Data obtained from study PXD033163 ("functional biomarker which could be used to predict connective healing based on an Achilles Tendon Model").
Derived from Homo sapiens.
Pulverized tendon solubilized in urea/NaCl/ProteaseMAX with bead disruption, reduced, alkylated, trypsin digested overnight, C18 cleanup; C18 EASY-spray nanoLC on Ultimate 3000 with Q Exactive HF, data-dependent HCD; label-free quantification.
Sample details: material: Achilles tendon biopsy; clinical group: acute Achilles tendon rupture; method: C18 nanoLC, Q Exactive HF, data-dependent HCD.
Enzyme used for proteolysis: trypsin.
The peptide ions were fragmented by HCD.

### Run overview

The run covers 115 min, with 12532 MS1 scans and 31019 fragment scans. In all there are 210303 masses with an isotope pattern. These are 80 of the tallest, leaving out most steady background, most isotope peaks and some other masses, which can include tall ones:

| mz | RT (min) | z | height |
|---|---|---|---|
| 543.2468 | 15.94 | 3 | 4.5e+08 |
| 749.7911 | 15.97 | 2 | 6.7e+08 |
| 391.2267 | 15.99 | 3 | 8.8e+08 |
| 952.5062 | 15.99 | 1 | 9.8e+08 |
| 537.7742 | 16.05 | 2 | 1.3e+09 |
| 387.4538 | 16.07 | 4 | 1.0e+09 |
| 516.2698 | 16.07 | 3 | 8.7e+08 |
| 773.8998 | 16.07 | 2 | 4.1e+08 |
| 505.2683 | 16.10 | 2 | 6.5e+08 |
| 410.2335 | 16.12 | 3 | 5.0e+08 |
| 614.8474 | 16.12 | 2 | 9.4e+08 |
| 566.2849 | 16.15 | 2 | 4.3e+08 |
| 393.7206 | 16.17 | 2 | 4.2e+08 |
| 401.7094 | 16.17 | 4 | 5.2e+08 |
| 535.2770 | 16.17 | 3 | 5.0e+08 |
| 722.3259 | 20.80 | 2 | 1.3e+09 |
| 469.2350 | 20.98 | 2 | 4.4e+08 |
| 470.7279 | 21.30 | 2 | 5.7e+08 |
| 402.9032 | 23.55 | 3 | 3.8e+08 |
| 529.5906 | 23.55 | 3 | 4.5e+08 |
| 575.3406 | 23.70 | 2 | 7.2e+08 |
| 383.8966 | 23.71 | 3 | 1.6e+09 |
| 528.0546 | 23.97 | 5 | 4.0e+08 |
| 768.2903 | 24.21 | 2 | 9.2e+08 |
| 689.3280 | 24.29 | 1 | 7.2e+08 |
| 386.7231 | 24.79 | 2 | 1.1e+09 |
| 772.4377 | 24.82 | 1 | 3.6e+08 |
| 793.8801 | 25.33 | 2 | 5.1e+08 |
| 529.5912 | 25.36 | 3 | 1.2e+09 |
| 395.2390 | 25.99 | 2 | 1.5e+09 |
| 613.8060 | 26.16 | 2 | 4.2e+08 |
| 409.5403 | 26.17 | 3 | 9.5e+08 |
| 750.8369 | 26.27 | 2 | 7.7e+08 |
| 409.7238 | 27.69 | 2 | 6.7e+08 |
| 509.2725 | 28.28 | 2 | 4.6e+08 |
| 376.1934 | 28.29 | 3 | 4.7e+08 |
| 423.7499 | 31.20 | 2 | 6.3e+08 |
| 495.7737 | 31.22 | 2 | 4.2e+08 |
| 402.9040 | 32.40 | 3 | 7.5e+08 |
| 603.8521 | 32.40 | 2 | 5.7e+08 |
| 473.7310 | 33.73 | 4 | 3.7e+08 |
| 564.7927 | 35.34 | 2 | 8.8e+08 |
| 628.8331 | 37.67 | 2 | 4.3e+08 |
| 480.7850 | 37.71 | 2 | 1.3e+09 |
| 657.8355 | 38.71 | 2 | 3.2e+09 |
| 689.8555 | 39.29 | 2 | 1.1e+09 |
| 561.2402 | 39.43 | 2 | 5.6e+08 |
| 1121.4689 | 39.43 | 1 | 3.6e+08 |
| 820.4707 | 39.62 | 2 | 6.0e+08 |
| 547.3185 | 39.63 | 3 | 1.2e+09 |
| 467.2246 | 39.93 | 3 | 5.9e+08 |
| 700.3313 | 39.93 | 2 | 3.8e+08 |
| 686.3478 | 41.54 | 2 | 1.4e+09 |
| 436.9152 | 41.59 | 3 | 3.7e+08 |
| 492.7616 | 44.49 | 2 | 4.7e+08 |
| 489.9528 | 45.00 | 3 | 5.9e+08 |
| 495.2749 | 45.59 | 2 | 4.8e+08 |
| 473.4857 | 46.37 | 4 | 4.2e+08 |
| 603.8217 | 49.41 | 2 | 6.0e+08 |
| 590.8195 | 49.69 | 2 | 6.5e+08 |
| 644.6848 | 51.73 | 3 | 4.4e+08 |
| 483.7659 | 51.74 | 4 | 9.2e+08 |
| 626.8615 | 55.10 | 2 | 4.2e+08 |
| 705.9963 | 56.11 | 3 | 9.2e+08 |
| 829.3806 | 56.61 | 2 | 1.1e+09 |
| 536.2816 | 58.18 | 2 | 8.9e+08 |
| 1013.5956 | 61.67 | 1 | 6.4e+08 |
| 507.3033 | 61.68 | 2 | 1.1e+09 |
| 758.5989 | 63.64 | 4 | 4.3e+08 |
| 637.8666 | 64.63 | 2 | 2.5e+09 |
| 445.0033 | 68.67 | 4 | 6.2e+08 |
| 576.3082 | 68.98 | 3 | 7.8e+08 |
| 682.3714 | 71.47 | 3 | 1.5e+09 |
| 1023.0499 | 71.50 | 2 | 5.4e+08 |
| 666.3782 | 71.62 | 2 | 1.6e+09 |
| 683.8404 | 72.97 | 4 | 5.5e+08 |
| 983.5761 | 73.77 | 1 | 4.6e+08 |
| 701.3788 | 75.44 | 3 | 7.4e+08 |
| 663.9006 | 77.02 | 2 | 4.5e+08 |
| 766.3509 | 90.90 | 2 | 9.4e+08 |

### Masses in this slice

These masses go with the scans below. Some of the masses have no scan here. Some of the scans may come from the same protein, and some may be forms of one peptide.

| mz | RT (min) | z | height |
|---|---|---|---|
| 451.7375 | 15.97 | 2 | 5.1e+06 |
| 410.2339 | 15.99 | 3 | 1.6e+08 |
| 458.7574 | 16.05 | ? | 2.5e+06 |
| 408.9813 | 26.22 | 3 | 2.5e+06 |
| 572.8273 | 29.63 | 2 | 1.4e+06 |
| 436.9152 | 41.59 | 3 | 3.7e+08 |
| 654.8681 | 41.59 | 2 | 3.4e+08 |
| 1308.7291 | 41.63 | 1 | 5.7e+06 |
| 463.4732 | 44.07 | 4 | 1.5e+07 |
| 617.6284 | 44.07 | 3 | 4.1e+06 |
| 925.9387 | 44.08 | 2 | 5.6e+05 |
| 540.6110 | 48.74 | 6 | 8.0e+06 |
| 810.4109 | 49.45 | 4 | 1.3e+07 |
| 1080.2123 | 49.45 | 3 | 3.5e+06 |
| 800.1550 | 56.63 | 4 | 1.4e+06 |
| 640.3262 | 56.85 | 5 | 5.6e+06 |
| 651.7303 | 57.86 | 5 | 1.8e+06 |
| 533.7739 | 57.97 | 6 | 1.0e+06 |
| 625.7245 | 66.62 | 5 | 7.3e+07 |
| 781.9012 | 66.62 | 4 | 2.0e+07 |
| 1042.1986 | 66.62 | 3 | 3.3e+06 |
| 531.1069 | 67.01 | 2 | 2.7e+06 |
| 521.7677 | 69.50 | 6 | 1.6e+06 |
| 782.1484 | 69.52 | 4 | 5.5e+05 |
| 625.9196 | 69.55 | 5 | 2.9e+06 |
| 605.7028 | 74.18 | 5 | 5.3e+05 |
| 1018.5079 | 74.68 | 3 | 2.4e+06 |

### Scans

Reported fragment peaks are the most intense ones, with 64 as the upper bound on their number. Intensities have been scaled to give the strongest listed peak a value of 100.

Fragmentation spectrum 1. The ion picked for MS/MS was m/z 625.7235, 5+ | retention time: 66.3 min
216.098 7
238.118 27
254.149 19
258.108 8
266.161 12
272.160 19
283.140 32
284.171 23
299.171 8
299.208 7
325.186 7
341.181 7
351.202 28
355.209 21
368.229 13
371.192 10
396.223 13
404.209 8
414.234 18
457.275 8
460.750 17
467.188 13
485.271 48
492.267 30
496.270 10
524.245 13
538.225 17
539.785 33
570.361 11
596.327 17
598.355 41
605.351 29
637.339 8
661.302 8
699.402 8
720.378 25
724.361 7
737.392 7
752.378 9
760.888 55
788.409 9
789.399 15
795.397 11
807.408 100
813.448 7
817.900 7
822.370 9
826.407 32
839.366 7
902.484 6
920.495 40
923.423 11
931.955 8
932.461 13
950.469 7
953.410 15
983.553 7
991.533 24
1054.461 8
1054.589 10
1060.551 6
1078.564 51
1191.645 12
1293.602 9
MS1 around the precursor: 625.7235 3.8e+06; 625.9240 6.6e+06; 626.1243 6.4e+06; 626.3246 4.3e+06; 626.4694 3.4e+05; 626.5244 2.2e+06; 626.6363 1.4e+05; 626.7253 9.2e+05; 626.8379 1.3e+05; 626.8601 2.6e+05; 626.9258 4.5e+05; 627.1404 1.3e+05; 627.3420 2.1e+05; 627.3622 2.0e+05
Peak identities: y7 at 807.41, b15 2+ at 760.89, y10 at 1078.56, b5 at 485.27, b6 at 598.36, y8 at 920.50, y10 2+ at 539.79, int. PNA at 283.14, b16 2+ at 826.41, y4 at 492.27, y5 at 605.35, y6 at 720.38, y9 at 991.53, y2 at 284.17, y3 at 355.21, int. ALS-H2O at 254.15, int. ALS at 272.16, b4 at 414.23, b12 2+ at 596.33, y8 2+ at 460.75, y7-H2O at 789.40, b18 2+ isotope at 932.46, int. HVDD at 467.19, b4-H2O at 396.22, y2-H2O at 266.16, b12 at 1191.65, a6 at 570.36, int. ADAL at 371.19, b11 at 1054.59, y9 2+ at 496.27, b15-NH3 2+ at 752.38, y7 2+ at 404.21, int. NAL at 299.17, a5 at 457.28, b18 2+ at 931.96, int. ADA at 258.11, b7 at 699.40, b16-NH3 2+ at 817.90, int. TN at 216.10, b10 at 983.55, b3 at 299.21, y14 2+ at 737.39, b8 at 813.45, y10-H2O at 1060.55, y8-H2O at 902.48
Putative IDs: {"KVADALTNAVAHVDDMPNALSALSDLHAHK": "near certain, 99%"}
From: Hemoglobin subunit alpha (HBA1, P69905) (or a close relative)

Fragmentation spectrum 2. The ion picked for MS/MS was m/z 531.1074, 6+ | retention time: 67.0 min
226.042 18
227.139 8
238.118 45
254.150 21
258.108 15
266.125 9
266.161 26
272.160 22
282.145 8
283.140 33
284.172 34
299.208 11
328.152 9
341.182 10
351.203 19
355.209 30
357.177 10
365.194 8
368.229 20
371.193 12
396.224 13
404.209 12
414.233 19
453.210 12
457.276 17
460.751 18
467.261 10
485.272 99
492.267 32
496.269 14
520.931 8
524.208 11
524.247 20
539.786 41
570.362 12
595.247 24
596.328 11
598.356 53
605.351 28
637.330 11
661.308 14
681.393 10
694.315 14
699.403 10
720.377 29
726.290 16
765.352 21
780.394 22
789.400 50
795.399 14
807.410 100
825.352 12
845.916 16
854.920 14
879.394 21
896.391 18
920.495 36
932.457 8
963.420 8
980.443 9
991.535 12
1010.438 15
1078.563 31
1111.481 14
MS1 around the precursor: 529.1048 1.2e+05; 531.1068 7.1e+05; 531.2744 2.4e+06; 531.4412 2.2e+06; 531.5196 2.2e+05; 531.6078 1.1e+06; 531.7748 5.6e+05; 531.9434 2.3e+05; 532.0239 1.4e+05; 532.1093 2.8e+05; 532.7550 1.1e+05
Relative to scan 1, this peptide measures about 57.02 Da heavier. Shared peaks include that scan's y7, y7 2+, y8, y8 2+, y9, y9 2+, y10 and y10 2+. Moved by the same mass, divided by the ion's charge: that scan's b15 2+ to 789.40, b16 2+ to 854.92.
Peak identities: y7 at 807.41, b5 at 485.27, b6 at 598.36, b15 2+ at 789.40, y10 2+ at 539.79, y8 at 920.50, y2 at 284.17, int. PNA at 283.14, y4 at 492.27, y10 at 1078.56, y3 at 355.21, y6 at 720.38, y5 at 605.35, y2-H2O at 266.16, b15-H2O 2+ at 780.39, int. ALS at 272.16, int. ALS-H2O at 254.15, b4 at 414.23, y8 2+ at 460.75, a5 at 457.28, b16-H2O 2+ at 845.92, int. ADA at 258.11, b16 2+ at 854.92, y9 2+ at 496.27, b4-H2O at 396.22, int. SDLH at 453.21, y9 at 991.54, y7 2+ at 404.21, int. ADAL at 371.19, a6 at 570.36, b3 at 299.21, y11 2+ at 596.33, int. H[Carbamidomethyl]VDD at 524.21, b5-H2O at 467.26, b7 at 699.40, int. VADA at 357.18, b7-H2O at 681.39, int. AH[Carbamidomethyl] at 266.13, int. VAH[Carbamidomethyl] at 365.19
Putative IDs: {"KVADALTNAVAH[Carbamidomethyl]VDDMPNALSALSDLHAHK": "toss-up, 50%", "KVADALTNAVAHVD[Carbamidomethyl]DMPNALSALSDLHAHK": "long shot, 10%", "KVADALTNAVAHVDD[Carbamidomethyl]MPNALSALSDLHAHK": "long shot, 10%"}
From: Hemoglobin subunit alpha (HBA1, P69905) (or a close relative), if the peptide is right

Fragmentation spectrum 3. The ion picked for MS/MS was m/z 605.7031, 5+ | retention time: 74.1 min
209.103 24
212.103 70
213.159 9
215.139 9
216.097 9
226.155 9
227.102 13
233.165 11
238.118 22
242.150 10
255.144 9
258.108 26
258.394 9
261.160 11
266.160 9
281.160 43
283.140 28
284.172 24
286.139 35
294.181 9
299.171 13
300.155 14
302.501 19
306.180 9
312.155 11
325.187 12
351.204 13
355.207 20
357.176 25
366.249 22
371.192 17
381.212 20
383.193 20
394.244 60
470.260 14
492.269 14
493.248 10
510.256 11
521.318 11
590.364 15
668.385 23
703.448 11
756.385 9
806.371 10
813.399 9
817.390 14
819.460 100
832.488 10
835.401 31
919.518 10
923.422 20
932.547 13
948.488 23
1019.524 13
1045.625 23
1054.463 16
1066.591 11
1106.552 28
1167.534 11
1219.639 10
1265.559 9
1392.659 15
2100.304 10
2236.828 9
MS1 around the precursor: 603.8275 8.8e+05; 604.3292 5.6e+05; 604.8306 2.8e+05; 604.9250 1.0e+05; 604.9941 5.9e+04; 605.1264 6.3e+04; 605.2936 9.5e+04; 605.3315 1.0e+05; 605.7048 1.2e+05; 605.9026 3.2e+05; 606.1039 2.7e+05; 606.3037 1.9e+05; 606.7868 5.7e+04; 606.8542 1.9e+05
Peak identities: b3 at 286.14, y7 at 835.40, int. PNA at 283.14, y10 at 1106.55, int. ADA at 258.11, b4 at 357.18, y2 at 284.17, y8 at 948.49, y3 at 355.21, y17-NH3 2+ at 923.42, int. ADAL at 371.19, b14 at 1392.66, y4 at 492.27, b5 at 470.26, y7-H2O at 817.39, int. DAL at 300.16, int. NAL at 299.17, y9 at 1019.52, int. AVA at 242.15, y11 at 1219.64, y2-H2O at 266.16, b8 at 756.39
Putative IDs: {"VADALTNAVAHVDDMPNALSALS[Formyl]DLHAHK": "toss-up, 40%"}
From: Hemoglobin subunit alpha (HBA1, P69905) (or a close relative), if the peptide is right

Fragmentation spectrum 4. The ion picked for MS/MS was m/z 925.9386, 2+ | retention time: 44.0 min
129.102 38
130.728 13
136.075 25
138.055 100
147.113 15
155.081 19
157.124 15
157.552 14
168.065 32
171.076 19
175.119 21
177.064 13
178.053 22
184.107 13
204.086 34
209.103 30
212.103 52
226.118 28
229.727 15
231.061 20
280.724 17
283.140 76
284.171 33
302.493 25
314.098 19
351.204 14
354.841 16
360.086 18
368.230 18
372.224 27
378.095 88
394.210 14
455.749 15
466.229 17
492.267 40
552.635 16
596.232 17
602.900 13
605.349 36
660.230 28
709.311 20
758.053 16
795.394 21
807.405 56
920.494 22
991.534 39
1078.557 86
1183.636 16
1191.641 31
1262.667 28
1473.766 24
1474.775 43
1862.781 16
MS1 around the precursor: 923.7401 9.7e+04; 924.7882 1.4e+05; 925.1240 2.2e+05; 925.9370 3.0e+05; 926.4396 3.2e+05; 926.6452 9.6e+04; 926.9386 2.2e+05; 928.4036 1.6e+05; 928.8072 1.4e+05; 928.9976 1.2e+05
Compared with scan 1, this peptide measures about 1273.72 Da lighter. The peaks in common include that scan's y2, y4, y5, y7, y8, y9 and y10.
Peak identities: b3 at 378.10, y10 at 1078.56, int. PNA at 283.14, y7 at 807.41, y14 isotope at 1474.78, y4 at 492.27, y9 at 991.53, y1-H2O at 129.10, y5 at 605.35, y2 at 284.17, y11 at 1191.64, y12 at 1262.67, b6 at 660.23, y14 at 1473.77, y8 at 920.49, b2 at 231.06, b7-CH4SO at 709.31, b3-CH4SO at 314.10, b3-H2O at 360.09, b6-CH4SO at 596.23, y1 at 147.11
Putative IDs: {"DDM[Oxidation]PNALSALSDLHAHK": "near certain, 99%"}
From: Hemoglobin subunit alpha (HBA1, P69905) (or a close relative)

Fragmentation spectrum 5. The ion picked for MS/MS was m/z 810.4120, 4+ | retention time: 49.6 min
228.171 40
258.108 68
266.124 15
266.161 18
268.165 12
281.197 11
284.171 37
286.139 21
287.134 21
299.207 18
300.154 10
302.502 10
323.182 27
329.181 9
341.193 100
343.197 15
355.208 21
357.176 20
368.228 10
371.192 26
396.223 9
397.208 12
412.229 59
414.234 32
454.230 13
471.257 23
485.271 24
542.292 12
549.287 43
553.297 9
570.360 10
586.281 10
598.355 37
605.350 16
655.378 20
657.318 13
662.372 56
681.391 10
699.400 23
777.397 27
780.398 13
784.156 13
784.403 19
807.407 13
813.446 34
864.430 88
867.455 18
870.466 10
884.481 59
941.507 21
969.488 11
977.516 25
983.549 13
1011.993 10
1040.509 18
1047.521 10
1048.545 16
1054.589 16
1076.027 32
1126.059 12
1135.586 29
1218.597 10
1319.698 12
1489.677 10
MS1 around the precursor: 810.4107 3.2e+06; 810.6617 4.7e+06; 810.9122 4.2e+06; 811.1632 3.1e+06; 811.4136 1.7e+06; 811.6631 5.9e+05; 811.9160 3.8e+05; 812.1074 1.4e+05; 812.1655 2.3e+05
Peak identities: -
Putative IDs: unassigned

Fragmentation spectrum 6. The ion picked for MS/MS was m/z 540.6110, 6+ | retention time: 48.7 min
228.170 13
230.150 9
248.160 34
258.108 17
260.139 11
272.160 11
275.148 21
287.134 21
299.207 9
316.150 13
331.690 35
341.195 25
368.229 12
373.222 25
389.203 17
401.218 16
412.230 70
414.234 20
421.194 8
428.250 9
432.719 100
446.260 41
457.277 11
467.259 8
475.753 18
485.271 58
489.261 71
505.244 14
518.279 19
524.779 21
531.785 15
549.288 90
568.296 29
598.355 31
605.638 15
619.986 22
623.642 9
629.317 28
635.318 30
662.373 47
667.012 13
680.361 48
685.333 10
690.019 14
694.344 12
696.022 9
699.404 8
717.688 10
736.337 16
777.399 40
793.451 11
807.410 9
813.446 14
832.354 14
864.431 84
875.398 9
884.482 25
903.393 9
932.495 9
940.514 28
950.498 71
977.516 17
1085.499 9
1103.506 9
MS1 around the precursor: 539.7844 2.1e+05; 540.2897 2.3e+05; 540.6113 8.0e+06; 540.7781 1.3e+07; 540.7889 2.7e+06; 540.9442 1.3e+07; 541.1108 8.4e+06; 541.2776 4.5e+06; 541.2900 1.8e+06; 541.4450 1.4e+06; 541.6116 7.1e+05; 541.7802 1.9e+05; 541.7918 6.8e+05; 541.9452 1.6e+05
Peak identities: -
Putative IDs: unidentified

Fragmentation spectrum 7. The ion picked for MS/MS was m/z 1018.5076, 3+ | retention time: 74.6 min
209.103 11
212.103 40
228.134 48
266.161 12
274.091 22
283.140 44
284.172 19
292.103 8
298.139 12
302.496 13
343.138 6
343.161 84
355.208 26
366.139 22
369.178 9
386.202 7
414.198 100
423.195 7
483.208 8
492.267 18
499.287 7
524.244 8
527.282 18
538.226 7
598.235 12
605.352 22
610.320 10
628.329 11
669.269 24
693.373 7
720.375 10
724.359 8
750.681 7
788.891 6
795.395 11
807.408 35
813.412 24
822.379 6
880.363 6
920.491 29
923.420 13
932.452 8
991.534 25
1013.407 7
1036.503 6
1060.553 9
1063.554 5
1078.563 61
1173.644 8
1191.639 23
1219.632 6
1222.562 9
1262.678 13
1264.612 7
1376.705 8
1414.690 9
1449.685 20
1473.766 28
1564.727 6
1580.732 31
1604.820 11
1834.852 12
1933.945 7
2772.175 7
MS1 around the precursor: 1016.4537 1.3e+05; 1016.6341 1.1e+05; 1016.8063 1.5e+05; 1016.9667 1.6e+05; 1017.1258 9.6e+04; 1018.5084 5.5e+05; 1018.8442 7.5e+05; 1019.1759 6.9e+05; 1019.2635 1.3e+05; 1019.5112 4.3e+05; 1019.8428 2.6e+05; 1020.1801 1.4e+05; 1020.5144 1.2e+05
Relative to scan 1, this peptide measures about 71.08 Da lighter. The peaks in common include scan 1's y3, y4, y5, y6, y7, y8, y9 and y10. Shifted by that mass: that scan's b3 to 228.13 (b2 here), b4 to 343.16 (b3 here), b5 to 414.20 (b4 here), b6 to 527.28 (b5 here), b7 to 628.33 (b6 here).
Peak identities: b4 at 414.20, b3 at 343.16, y10 at 1078.56, b2 at 228.13, int. PNA at 283.14, int. PN at 212.10, y7 at 807.41, b15 at 1580.73, y8 at 920.49, y14 at 1473.77, y3 at 355.21, y9 at 991.53, b8 at 813.41, y11 at 1191.64, y5 at 605.35, b14 at 1449.69, y2 at 284.17, y4 at 492.27, b5 at 527.28, y12 at 1262.68, b18-NH3 2+ at 923.42, y2-H2O at 266.16, y17 at 1834.85, y15 at 1604.82, int. AH at 209.10, b8-H2O at 795.40, b6 at 628.33, y6 at 720.38, b12 2+ at 610.32, y10-H2O at 1060.55, b7-H2O at 724.36, y11-H2O at 1173.64, a5 at 499.29, y18 at 1933.95, int. AHVD at 423.20, a4 at 386.20, b12 at 1219.63
Putative IDs: {"[Carbamidomethyl]-VADALTNAVAHVDDMPNALSALSDLHAHK": "likely, 75%"}
From: Hemoglobin subunit alpha (HBA1, P69905) (or a close relative), if the peptide is right

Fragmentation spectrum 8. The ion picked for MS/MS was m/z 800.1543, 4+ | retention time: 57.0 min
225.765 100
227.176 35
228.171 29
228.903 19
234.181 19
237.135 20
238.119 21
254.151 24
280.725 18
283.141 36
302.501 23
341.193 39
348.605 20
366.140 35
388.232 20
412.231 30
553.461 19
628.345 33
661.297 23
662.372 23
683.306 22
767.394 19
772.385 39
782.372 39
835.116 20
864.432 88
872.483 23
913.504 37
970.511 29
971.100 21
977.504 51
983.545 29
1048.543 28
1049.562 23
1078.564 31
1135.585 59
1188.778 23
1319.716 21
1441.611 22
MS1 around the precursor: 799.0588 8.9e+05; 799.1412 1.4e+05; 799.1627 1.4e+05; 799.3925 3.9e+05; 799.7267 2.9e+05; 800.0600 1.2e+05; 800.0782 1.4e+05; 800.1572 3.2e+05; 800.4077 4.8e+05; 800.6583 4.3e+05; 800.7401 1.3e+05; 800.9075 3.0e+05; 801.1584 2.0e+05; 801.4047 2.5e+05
Peak identities: y7 at 864.43, y10 at 1135.59, y8 at 977.50, y2 at 341.19, int. PNA at 283.14, y3 at 412.23, b2 at 228.17, b10 at 983.55, y9 at 1048.54, y5 at 662.37, y12 at 1319.72
Putative IDs: {"KVADALTNAVAHVDDM[Oxidation]PNALSALSDLHAH[Carbamidomethyl]K": "long shot, 25%", "KVADALTNAVAHVDDMP[Oxidation]NALSALSDLHAH[Carbamidomethyl]K": "long shot, 10%"}
From: Hemoglobin subunit alpha (HBA1, P69905) (or a close relative), if the peptide is right

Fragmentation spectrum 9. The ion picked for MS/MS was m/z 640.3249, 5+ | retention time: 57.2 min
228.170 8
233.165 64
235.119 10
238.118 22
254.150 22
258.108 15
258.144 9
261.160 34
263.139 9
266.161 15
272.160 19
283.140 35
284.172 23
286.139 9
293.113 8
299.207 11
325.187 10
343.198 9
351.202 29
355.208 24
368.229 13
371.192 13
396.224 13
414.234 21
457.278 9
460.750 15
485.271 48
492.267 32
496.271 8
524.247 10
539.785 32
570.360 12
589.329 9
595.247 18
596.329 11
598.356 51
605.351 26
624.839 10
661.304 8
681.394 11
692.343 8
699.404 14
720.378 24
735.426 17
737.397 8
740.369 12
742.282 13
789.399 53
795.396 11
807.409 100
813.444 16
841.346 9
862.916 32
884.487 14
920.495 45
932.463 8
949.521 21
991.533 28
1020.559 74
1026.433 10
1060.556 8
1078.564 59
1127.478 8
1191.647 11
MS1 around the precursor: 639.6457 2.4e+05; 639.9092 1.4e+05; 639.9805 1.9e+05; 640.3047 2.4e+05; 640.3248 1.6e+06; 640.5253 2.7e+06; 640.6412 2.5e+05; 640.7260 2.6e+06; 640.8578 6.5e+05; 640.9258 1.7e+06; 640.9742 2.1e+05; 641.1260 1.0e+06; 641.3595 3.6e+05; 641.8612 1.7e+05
Compared with scan 1, this peptide measures about 73.01 Da heavier. Recurring here: that scan's y7, y8, y8 2+, y9, y9 2+, y10, y10 2+ and y14 2+. Shifted by that mass, divided by the ion's charge: scan 1's b16 2+ to 862.92.
Peak identities: y7 at 807.41, y10 at 1078.56, b15 2+ at 789.40, b6 at 598.36, b5 at 485.27, y8 at 920.50, int. PNA at 283.14, b16 2+ at 862.92, y10 2+ at 539.79, y4 at 492.27, y9 at 991.53, y5 at 605.35, y3 at 355.21, y6 at 720.38, y2 at 284.17, int. ALS-H2O at 254.15, b4 at 414.23, int. ALS at 272.16, b8 at 813.44, int. ADA at 258.11, y2-H2O at 266.16, y8 2+ at 460.75, b9 at 884.49, b7 at 699.40, b4-H2O at 396.22, int. ADAL at 371.19, a6 at 570.36, y11 at 1191.65, b7-H2O at 681.39, y11 2+ at 596.33, b3 at 299.21, b12 2+ at 624.84, int. ALSA at 343.20, a5 at 457.28, int. VAD at 286.14, b2 at 228.17, y10-H2O at 1060.56, y9 2+ at 496.27, y14 2+ at 737.40
Putative IDs: {"KVADALTNAVAH[Carbamidomethyl]VDDM[Oxidation]PNALSALSDLHAHK": "likely, 70%"}
From: Hemoglobin subunit alpha (HBA1, P69905) (or a close relative), if the peptide is right

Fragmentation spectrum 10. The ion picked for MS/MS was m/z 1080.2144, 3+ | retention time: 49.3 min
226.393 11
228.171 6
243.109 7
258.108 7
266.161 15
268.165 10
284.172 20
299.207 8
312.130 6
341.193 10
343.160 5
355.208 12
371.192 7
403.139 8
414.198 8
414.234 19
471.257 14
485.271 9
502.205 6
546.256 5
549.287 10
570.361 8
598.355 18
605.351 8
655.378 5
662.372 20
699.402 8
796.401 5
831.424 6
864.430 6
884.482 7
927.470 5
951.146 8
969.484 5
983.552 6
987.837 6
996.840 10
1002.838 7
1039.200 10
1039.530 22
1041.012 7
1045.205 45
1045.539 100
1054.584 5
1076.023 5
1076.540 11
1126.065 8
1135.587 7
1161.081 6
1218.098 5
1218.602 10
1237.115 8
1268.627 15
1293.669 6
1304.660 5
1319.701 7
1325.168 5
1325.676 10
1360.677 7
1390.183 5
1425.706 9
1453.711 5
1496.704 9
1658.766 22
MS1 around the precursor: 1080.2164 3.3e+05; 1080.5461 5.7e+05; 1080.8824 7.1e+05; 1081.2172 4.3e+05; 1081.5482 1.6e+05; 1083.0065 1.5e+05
Peak identities: -
Putative IDs: unassigned

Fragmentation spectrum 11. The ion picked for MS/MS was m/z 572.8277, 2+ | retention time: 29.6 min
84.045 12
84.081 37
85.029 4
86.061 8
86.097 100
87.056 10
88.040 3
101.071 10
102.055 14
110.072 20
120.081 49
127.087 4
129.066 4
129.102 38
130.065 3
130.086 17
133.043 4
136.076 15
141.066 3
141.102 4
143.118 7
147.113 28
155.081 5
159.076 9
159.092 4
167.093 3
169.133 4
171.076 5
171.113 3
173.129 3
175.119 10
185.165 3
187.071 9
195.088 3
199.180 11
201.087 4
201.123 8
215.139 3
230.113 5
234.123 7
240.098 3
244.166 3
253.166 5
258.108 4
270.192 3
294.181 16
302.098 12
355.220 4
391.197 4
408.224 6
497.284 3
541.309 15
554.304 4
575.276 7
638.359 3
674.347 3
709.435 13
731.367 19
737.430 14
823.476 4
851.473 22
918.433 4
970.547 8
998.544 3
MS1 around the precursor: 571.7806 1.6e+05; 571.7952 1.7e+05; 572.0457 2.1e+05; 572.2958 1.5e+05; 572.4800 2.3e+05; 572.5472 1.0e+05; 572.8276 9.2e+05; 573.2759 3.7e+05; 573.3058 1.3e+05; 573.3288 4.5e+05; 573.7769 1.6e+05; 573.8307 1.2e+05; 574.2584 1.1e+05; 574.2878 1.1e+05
Peak identities: imm L/I at 86.10, imm F at 120.08, y1-H2O at 129.10, imm K-NH3 at 84.08, y1 at 147.11, b7 at 851.47, y1-NH3 at 130.09, y2 at 294.18, b4 at 541.31, b6 at 737.43, a6 at 709.44, imm N at 87.06, a8 at 970.55, y3 at 408.22, b2-NH3 at 253.17, y3-NH3 at 391.20, a7 at 823.48, b8 at 998.54, b2 at 270.19, b5 at 638.36
Putative IDs: {"LRVD[Carbamidomethyl]PVNFK": "likely, 70%"}
From: Hemoglobin subunit alpha (HBA1, P69905) (or a close relative), if the peptide is right

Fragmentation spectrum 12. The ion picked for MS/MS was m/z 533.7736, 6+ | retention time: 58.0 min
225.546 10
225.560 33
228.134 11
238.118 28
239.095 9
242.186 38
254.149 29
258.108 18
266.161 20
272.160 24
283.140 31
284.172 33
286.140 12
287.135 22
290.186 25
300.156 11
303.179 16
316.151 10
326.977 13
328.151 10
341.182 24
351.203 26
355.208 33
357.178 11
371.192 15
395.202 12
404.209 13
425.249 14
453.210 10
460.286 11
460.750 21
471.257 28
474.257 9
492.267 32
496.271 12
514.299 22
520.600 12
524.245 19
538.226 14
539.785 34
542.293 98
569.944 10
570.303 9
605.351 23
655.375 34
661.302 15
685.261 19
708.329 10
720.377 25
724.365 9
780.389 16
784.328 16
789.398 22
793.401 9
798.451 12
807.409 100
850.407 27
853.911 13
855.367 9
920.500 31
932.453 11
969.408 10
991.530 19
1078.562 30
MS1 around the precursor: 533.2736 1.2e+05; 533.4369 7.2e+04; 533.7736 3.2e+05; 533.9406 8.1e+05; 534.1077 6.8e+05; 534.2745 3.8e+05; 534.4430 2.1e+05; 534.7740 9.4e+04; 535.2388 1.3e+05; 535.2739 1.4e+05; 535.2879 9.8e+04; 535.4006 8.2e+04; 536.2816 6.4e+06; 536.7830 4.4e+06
Peak identities: y7 at 807.41, b5 at 542.29, y10 2+ at 539.79, b6 at 655.38, y2 at 284.17, y3 at 355.21, y4 at 492.27, y8 at 920.50, int. PNA at 283.14, y10 at 1078.56, int. ALS-H2O at 254.15, b4 at 471.26, y6 at 720.38, int. ALS at 272.16, y5 at 605.35, a5 at 514.30, b15 2+ at 789.40, int. TNA at 287.14, y8 2+ at 460.75, y2-H2O at 266.16, y9 at 991.53, int. ADA at 258.11, b15-H2O 2+ at 780.39, y5 2+ at 303.18, int. ADAL at 371.19, b16-H2O 2+ at 853.91, y7 2+ at 404.21, y9 2+ at 496.27, int. VAD at 286.14, y7-H2O 2+ at 395.20, int. DAL at 300.16, int. VADA at 357.18, int. SDLH at 453.21, int. LSD at 316.15, y4-H2O at 474.26
Putative IDs: {"[Carbamidomethyl]-KVADALTNAVAHVDDM[Oxidation]PNALSALSDLHAHK": "long shot, 25%", "[Carbamidomethyl]-KVADALTNAVAHVDDMP[Oxidation]NALSALSDLHAHK": "long shot, 10%"}
From: Hemoglobin subunit alpha (HBA1, P69905) (or a close relative), if the peptide is right

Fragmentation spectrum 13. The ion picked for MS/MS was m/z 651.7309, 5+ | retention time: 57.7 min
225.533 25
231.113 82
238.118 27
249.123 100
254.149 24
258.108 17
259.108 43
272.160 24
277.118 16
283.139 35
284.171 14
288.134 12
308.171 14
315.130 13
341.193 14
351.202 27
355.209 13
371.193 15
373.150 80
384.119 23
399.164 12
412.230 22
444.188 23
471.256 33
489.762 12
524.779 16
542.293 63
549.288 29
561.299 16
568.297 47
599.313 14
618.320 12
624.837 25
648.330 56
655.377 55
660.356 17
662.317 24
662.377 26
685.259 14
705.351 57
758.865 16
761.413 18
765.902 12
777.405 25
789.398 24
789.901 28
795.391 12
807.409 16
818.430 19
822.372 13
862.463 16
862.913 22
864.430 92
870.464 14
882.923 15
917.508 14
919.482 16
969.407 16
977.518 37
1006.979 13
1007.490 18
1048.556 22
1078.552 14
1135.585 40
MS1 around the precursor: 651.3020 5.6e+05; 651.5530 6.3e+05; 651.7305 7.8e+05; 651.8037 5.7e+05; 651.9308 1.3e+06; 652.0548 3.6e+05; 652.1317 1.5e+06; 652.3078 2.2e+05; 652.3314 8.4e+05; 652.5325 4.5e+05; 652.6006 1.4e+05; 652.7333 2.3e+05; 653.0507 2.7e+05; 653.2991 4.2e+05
Peak identities: prec-NH3 5+ at 648.33, b10 2+ at 549.29, y7-H2O at 789.40, y7 at 807.41, b16-NH3 2+ at 882.92, b5 at 599.31, y10 at 1078.55, y2 at 284.17, y3 at 355.21
Putative IDs: {"K[Glutaryl]VADALTNAVAHVDDM[Oxidation]PNALSALSDLHAHK": "long shot, 25%", "K[Glutaryl]VADALTNAVAHVDDMP[Oxidation]NALSALSDLHAHK": "long shot, 10%"}
From: Hemoglobin subunit alpha (HBA1, P69905) (or a close relative), if the peptide is right

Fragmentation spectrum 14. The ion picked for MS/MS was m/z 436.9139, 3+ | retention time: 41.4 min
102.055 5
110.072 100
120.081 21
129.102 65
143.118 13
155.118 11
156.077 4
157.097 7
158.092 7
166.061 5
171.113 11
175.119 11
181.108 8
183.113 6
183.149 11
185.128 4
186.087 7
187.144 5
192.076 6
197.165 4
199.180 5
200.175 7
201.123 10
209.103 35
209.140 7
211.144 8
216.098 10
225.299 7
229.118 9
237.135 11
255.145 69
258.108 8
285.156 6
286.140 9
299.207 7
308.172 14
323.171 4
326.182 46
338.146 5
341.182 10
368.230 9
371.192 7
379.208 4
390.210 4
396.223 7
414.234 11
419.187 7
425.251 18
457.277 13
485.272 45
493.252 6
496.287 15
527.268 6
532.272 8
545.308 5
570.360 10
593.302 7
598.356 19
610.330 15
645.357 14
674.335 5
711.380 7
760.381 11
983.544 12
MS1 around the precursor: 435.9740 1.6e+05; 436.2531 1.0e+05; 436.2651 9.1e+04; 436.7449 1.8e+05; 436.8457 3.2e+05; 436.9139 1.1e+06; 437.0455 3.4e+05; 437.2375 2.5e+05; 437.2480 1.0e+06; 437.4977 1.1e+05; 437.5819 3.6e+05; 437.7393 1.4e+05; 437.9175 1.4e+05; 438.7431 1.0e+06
Compared with scan 1, this peptide measures about 1815.86 Da lighter. Recurring here: scan 1's b3, b4, b5, b6 and b10.
Peak identities: imm H at 110.07, y2 at 255.15, y3 at 326.18, b5 at 485.27, int. AH at 209.10, b6 at 598.36, y4 at 425.25, y5 at 496.29, y6 at 610.33, y3-H2O at 308.17, int. VA-CO at 143.12, a5 at 457.28, b10 at 983.54, y2-H2O at 237.14, b4 at 414.23, int. VA at 171.11, int. TN at 216.10, a6 at 570.36, int. VAD at 286.14, b2-NH3 at 211.14, int. ADA at 258.11, int. AH-CO at 181.11, int. NA at 186.09, b3 at 299.21, int. NA-CO at 158.09, b4-H2O at 396.22, y7 at 711.38, y6-NH3 at 593.30, int. ADAL at 371.19, a2 at 200.18, int. NAV at 285.16, int. AL at 185.13, int. AVAH at 379.21
Putative IDs: {"KVADALTNAVAHV": "near certain, 99%"}
From: Hemoglobin subunit alpha (HBA1, P69905) (or a close relative)

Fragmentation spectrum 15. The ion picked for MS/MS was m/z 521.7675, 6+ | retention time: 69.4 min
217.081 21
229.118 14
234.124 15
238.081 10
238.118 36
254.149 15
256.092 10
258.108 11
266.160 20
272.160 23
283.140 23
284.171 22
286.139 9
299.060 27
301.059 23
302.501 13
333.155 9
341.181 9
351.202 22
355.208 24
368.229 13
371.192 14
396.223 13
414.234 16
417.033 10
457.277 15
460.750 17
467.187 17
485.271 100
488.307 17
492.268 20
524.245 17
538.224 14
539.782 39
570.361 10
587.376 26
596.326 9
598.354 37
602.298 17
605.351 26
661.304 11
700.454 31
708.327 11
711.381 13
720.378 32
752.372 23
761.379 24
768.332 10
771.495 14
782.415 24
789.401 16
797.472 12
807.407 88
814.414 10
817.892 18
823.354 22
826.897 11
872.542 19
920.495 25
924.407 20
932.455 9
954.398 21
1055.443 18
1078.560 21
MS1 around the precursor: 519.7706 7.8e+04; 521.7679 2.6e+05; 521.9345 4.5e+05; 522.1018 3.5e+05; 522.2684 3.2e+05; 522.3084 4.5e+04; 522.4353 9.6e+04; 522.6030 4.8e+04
Against scan 1, this peptide measures about 0.98 Da heavier. The peaks in common include that scan's y4, y5, y6, y7, y8, y8 2+, y10 and y10 2+. Moved by the same mass, divided by the ion's charge: scan 1's b15 2+ to 761.38, b16 2+ to 826.90, b18 2+ to 932.46.
Peak identities: b5 at 485.27, y7 at 807.41, y10 2+ at 539.78, b6 at 598.35, y6 at 720.38, y5 at 605.35, y8 at 920.50, b15 2+ at 761.38, y3 at 355.21, b15-H2O 2+ at 752.37, int. ALS at 272.16, int. PNA at 283.14, y2 at 284.17, y10 at 1078.56, int. TN[Deamidated] at 217.08, y4 at 492.27, y2-H2O at 266.16, b16-H2O 2+ at 817.89, int. HVDD at 467.19, y8 2+ at 460.75, y7-H2O at 789.40, b4 at 414.23, int. ALS-H2O at 254.15, a5 at 457.28, int. DL at 229.12, int. ADAL at 371.19, b4-H2O at 396.22, b16 2+ at 826.90, int. ADA at 258.11, a6 at 570.36, y11 2+ at 596.33, int. VAD at 286.14, b18 2+ at 932.46
Putative IDs: {"KVADALTN[Deamidated]AVAHVDDMPNALSALSDLHAHK": "very likely, 85%"}
From: Hemoglobin subunit alpha (HBA1, P69905) (or a close relative)

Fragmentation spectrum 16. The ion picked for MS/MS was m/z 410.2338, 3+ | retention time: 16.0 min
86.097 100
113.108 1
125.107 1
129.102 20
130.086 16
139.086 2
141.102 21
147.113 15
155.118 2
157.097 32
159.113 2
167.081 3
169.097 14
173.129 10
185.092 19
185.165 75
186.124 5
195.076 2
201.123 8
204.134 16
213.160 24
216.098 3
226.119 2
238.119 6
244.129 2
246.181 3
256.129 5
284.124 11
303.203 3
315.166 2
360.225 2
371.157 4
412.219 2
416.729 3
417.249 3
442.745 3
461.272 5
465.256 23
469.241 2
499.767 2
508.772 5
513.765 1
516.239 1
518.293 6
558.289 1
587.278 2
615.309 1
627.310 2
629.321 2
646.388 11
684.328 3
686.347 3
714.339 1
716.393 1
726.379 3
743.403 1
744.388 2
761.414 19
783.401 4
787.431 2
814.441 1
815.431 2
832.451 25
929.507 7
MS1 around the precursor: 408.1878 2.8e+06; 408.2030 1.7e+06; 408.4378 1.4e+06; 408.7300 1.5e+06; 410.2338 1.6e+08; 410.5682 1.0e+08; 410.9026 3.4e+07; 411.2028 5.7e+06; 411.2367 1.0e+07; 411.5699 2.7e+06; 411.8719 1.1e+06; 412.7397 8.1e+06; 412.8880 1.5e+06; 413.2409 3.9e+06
Peak identities: imm L/I at 86.10, a2 at 185.17, int. SP-CO at 157.10, y7 at 832.45, b2 at 213.16, y8 2+ at 465.26, int. PA-CO at 141.10, y1-H2O at 129.10, int. SP at 185.09, y6 at 761.41, y1-NH3 at 130.09, y1 at 147.11, int. PA at 169.10, int. PAD at 284.12, y5 at 646.39, int. LS-CO at 173.13, int. LS at 201.12, y8 at 929.51, int. SPA-H2O at 238.12, y4 at 461.27, y9 2+ at 508.77, int. SPA at 256.13, int. SPAD at 371.16, int. SP-H2O at 167.08, int. PADK[Carbamidomethyl]TN at 684.33, y7 2+ at 416.73, y2 at 246.18, int. TN at 216.10, y3 at 360.23, int. PADK[Carbamidomethyl] at 469.24, int. TNV at 315.17, y7-NH3 at 815.43, y6-NH3 at 744.39, y9-H2O 2+ at 499.77, y6-H2O at 743.40, y7-H2O at 814.44, int. DK[Carbamidomethyl]TN at 516.24
Putative IDs: {"VLSPADK[Carbamidomethyl]TNVK": "likely, 70%"}
From: Hemoglobin subunit alpha (HBA1, P69905) (or a close relative), if the peptide is right

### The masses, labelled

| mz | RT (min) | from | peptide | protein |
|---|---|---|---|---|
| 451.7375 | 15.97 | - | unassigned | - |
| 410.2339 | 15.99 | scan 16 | VLSPADK[Carbamidomethyl]TNVK (uncertain) | HBA1 (or a close relative), if the peptide is right |
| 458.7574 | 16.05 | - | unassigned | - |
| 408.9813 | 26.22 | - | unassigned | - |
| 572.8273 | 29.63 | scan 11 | LRVD[Carbamidomethyl]PVNFK (uncertain) | HBA1 (or a close relative), if the peptide is right |
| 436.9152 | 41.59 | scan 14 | KVADALTNAVAHV | HBA1 (or a close relative) |
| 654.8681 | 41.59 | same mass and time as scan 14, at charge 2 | KVADALTNAVAHV | HBA1 (or a close relative) |
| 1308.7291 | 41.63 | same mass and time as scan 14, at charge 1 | KVADALTNAVAHV | HBA1 (or a close relative) |
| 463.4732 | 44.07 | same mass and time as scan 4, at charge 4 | DDM[Oxidation]PNALSALSDLHAHK | HBA1 (or a close relative) |
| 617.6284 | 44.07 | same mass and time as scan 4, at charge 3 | DDM[Oxidation]PNALSALSDLHAHK | HBA1 (or a close relative) |
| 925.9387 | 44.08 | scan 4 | DDM[Oxidation]PNALSALSDLHAHK | HBA1 (or a close relative) |
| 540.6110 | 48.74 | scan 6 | unassigned | - |
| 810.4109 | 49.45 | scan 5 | unassigned | - |
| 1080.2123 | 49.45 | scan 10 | unassigned | - |
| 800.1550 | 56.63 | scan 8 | KVADALTNAVAHVDDM[Oxidation]PNALSALSDLHAH[Carbamidomethyl]K (only a guess) | HBA1 (or a close relative), if the peptide is right |
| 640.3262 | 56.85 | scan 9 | KVADALTNAVAH[Carbamidomethyl]VDDM[Oxidation]PNALSALSDLHAHK (uncertain) | HBA1 (or a close relative), if the peptide is right |
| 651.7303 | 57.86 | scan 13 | K[Glutaryl]VADALTNAVAHVDDM[Oxidation]PNALSALSDLHAHK (only a guess) | HBA1 (or a close relative), if the peptide is right |
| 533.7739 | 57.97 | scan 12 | [Carbamidomethyl]-KVADALTNAVAHVDDM[Oxidation]PNALSALSDLHAHK (only a guess) | HBA1 (or a close relative), if the peptide is right |
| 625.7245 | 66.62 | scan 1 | KVADALTNAVAHVDDMPNALSALSDLHAHK | HBA1 (or a close relative) |
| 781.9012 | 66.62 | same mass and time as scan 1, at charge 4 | KVADALTNAVAHVDDMPNALSALSDLHAHK | HBA1 (or a close relative) |
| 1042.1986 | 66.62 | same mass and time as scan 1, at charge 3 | KVADALTNAVAHVDDMPNALSALSDLHAHK | HBA1 (or a close relative) |
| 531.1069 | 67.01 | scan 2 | KVADALTNAVAH[Carbamidomethyl]VDDMPNALSALSDLHAHK (uncertain) | HBA1 (or a close relative), if the peptide is right |
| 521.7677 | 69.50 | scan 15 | KVADALTN[Deamidated]AVAHVDDMPNALSALSDLHAHK | HBA1 (or a close relative) |
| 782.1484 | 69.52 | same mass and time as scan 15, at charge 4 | KVADALTN[Deamidated]AVAHVDDMPNALSALSDLHAHK | HBA1 (or a close relative) |
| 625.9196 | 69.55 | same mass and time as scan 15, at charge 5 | KVADALTN[Deamidated]AVAHVDDMPNALSALSDLHAHK | HBA1 (or a close relative) |
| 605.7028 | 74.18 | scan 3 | VADALTNAVAHVDDMPNALSALS[Formyl]DLHAHK (only a guess) | HBA1 (or a close relative), if the peptide is right |
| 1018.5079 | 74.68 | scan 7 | [Carbamidomethyl]-VADALTNAVAHVDDMPNALSALSDLHAHK (uncertain) | HBA1 (or a close relative), if the peptide is right |

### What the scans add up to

- Scans 1, 4, 14 and 15: 3 peptides of Hemoglobin subunit alpha (HBA1, P69905). These scans cover residues 62-91 of its 142 residues. Scans 2, 3, 7, 8, 9, 11, 12, 13 and 16 may belong here too.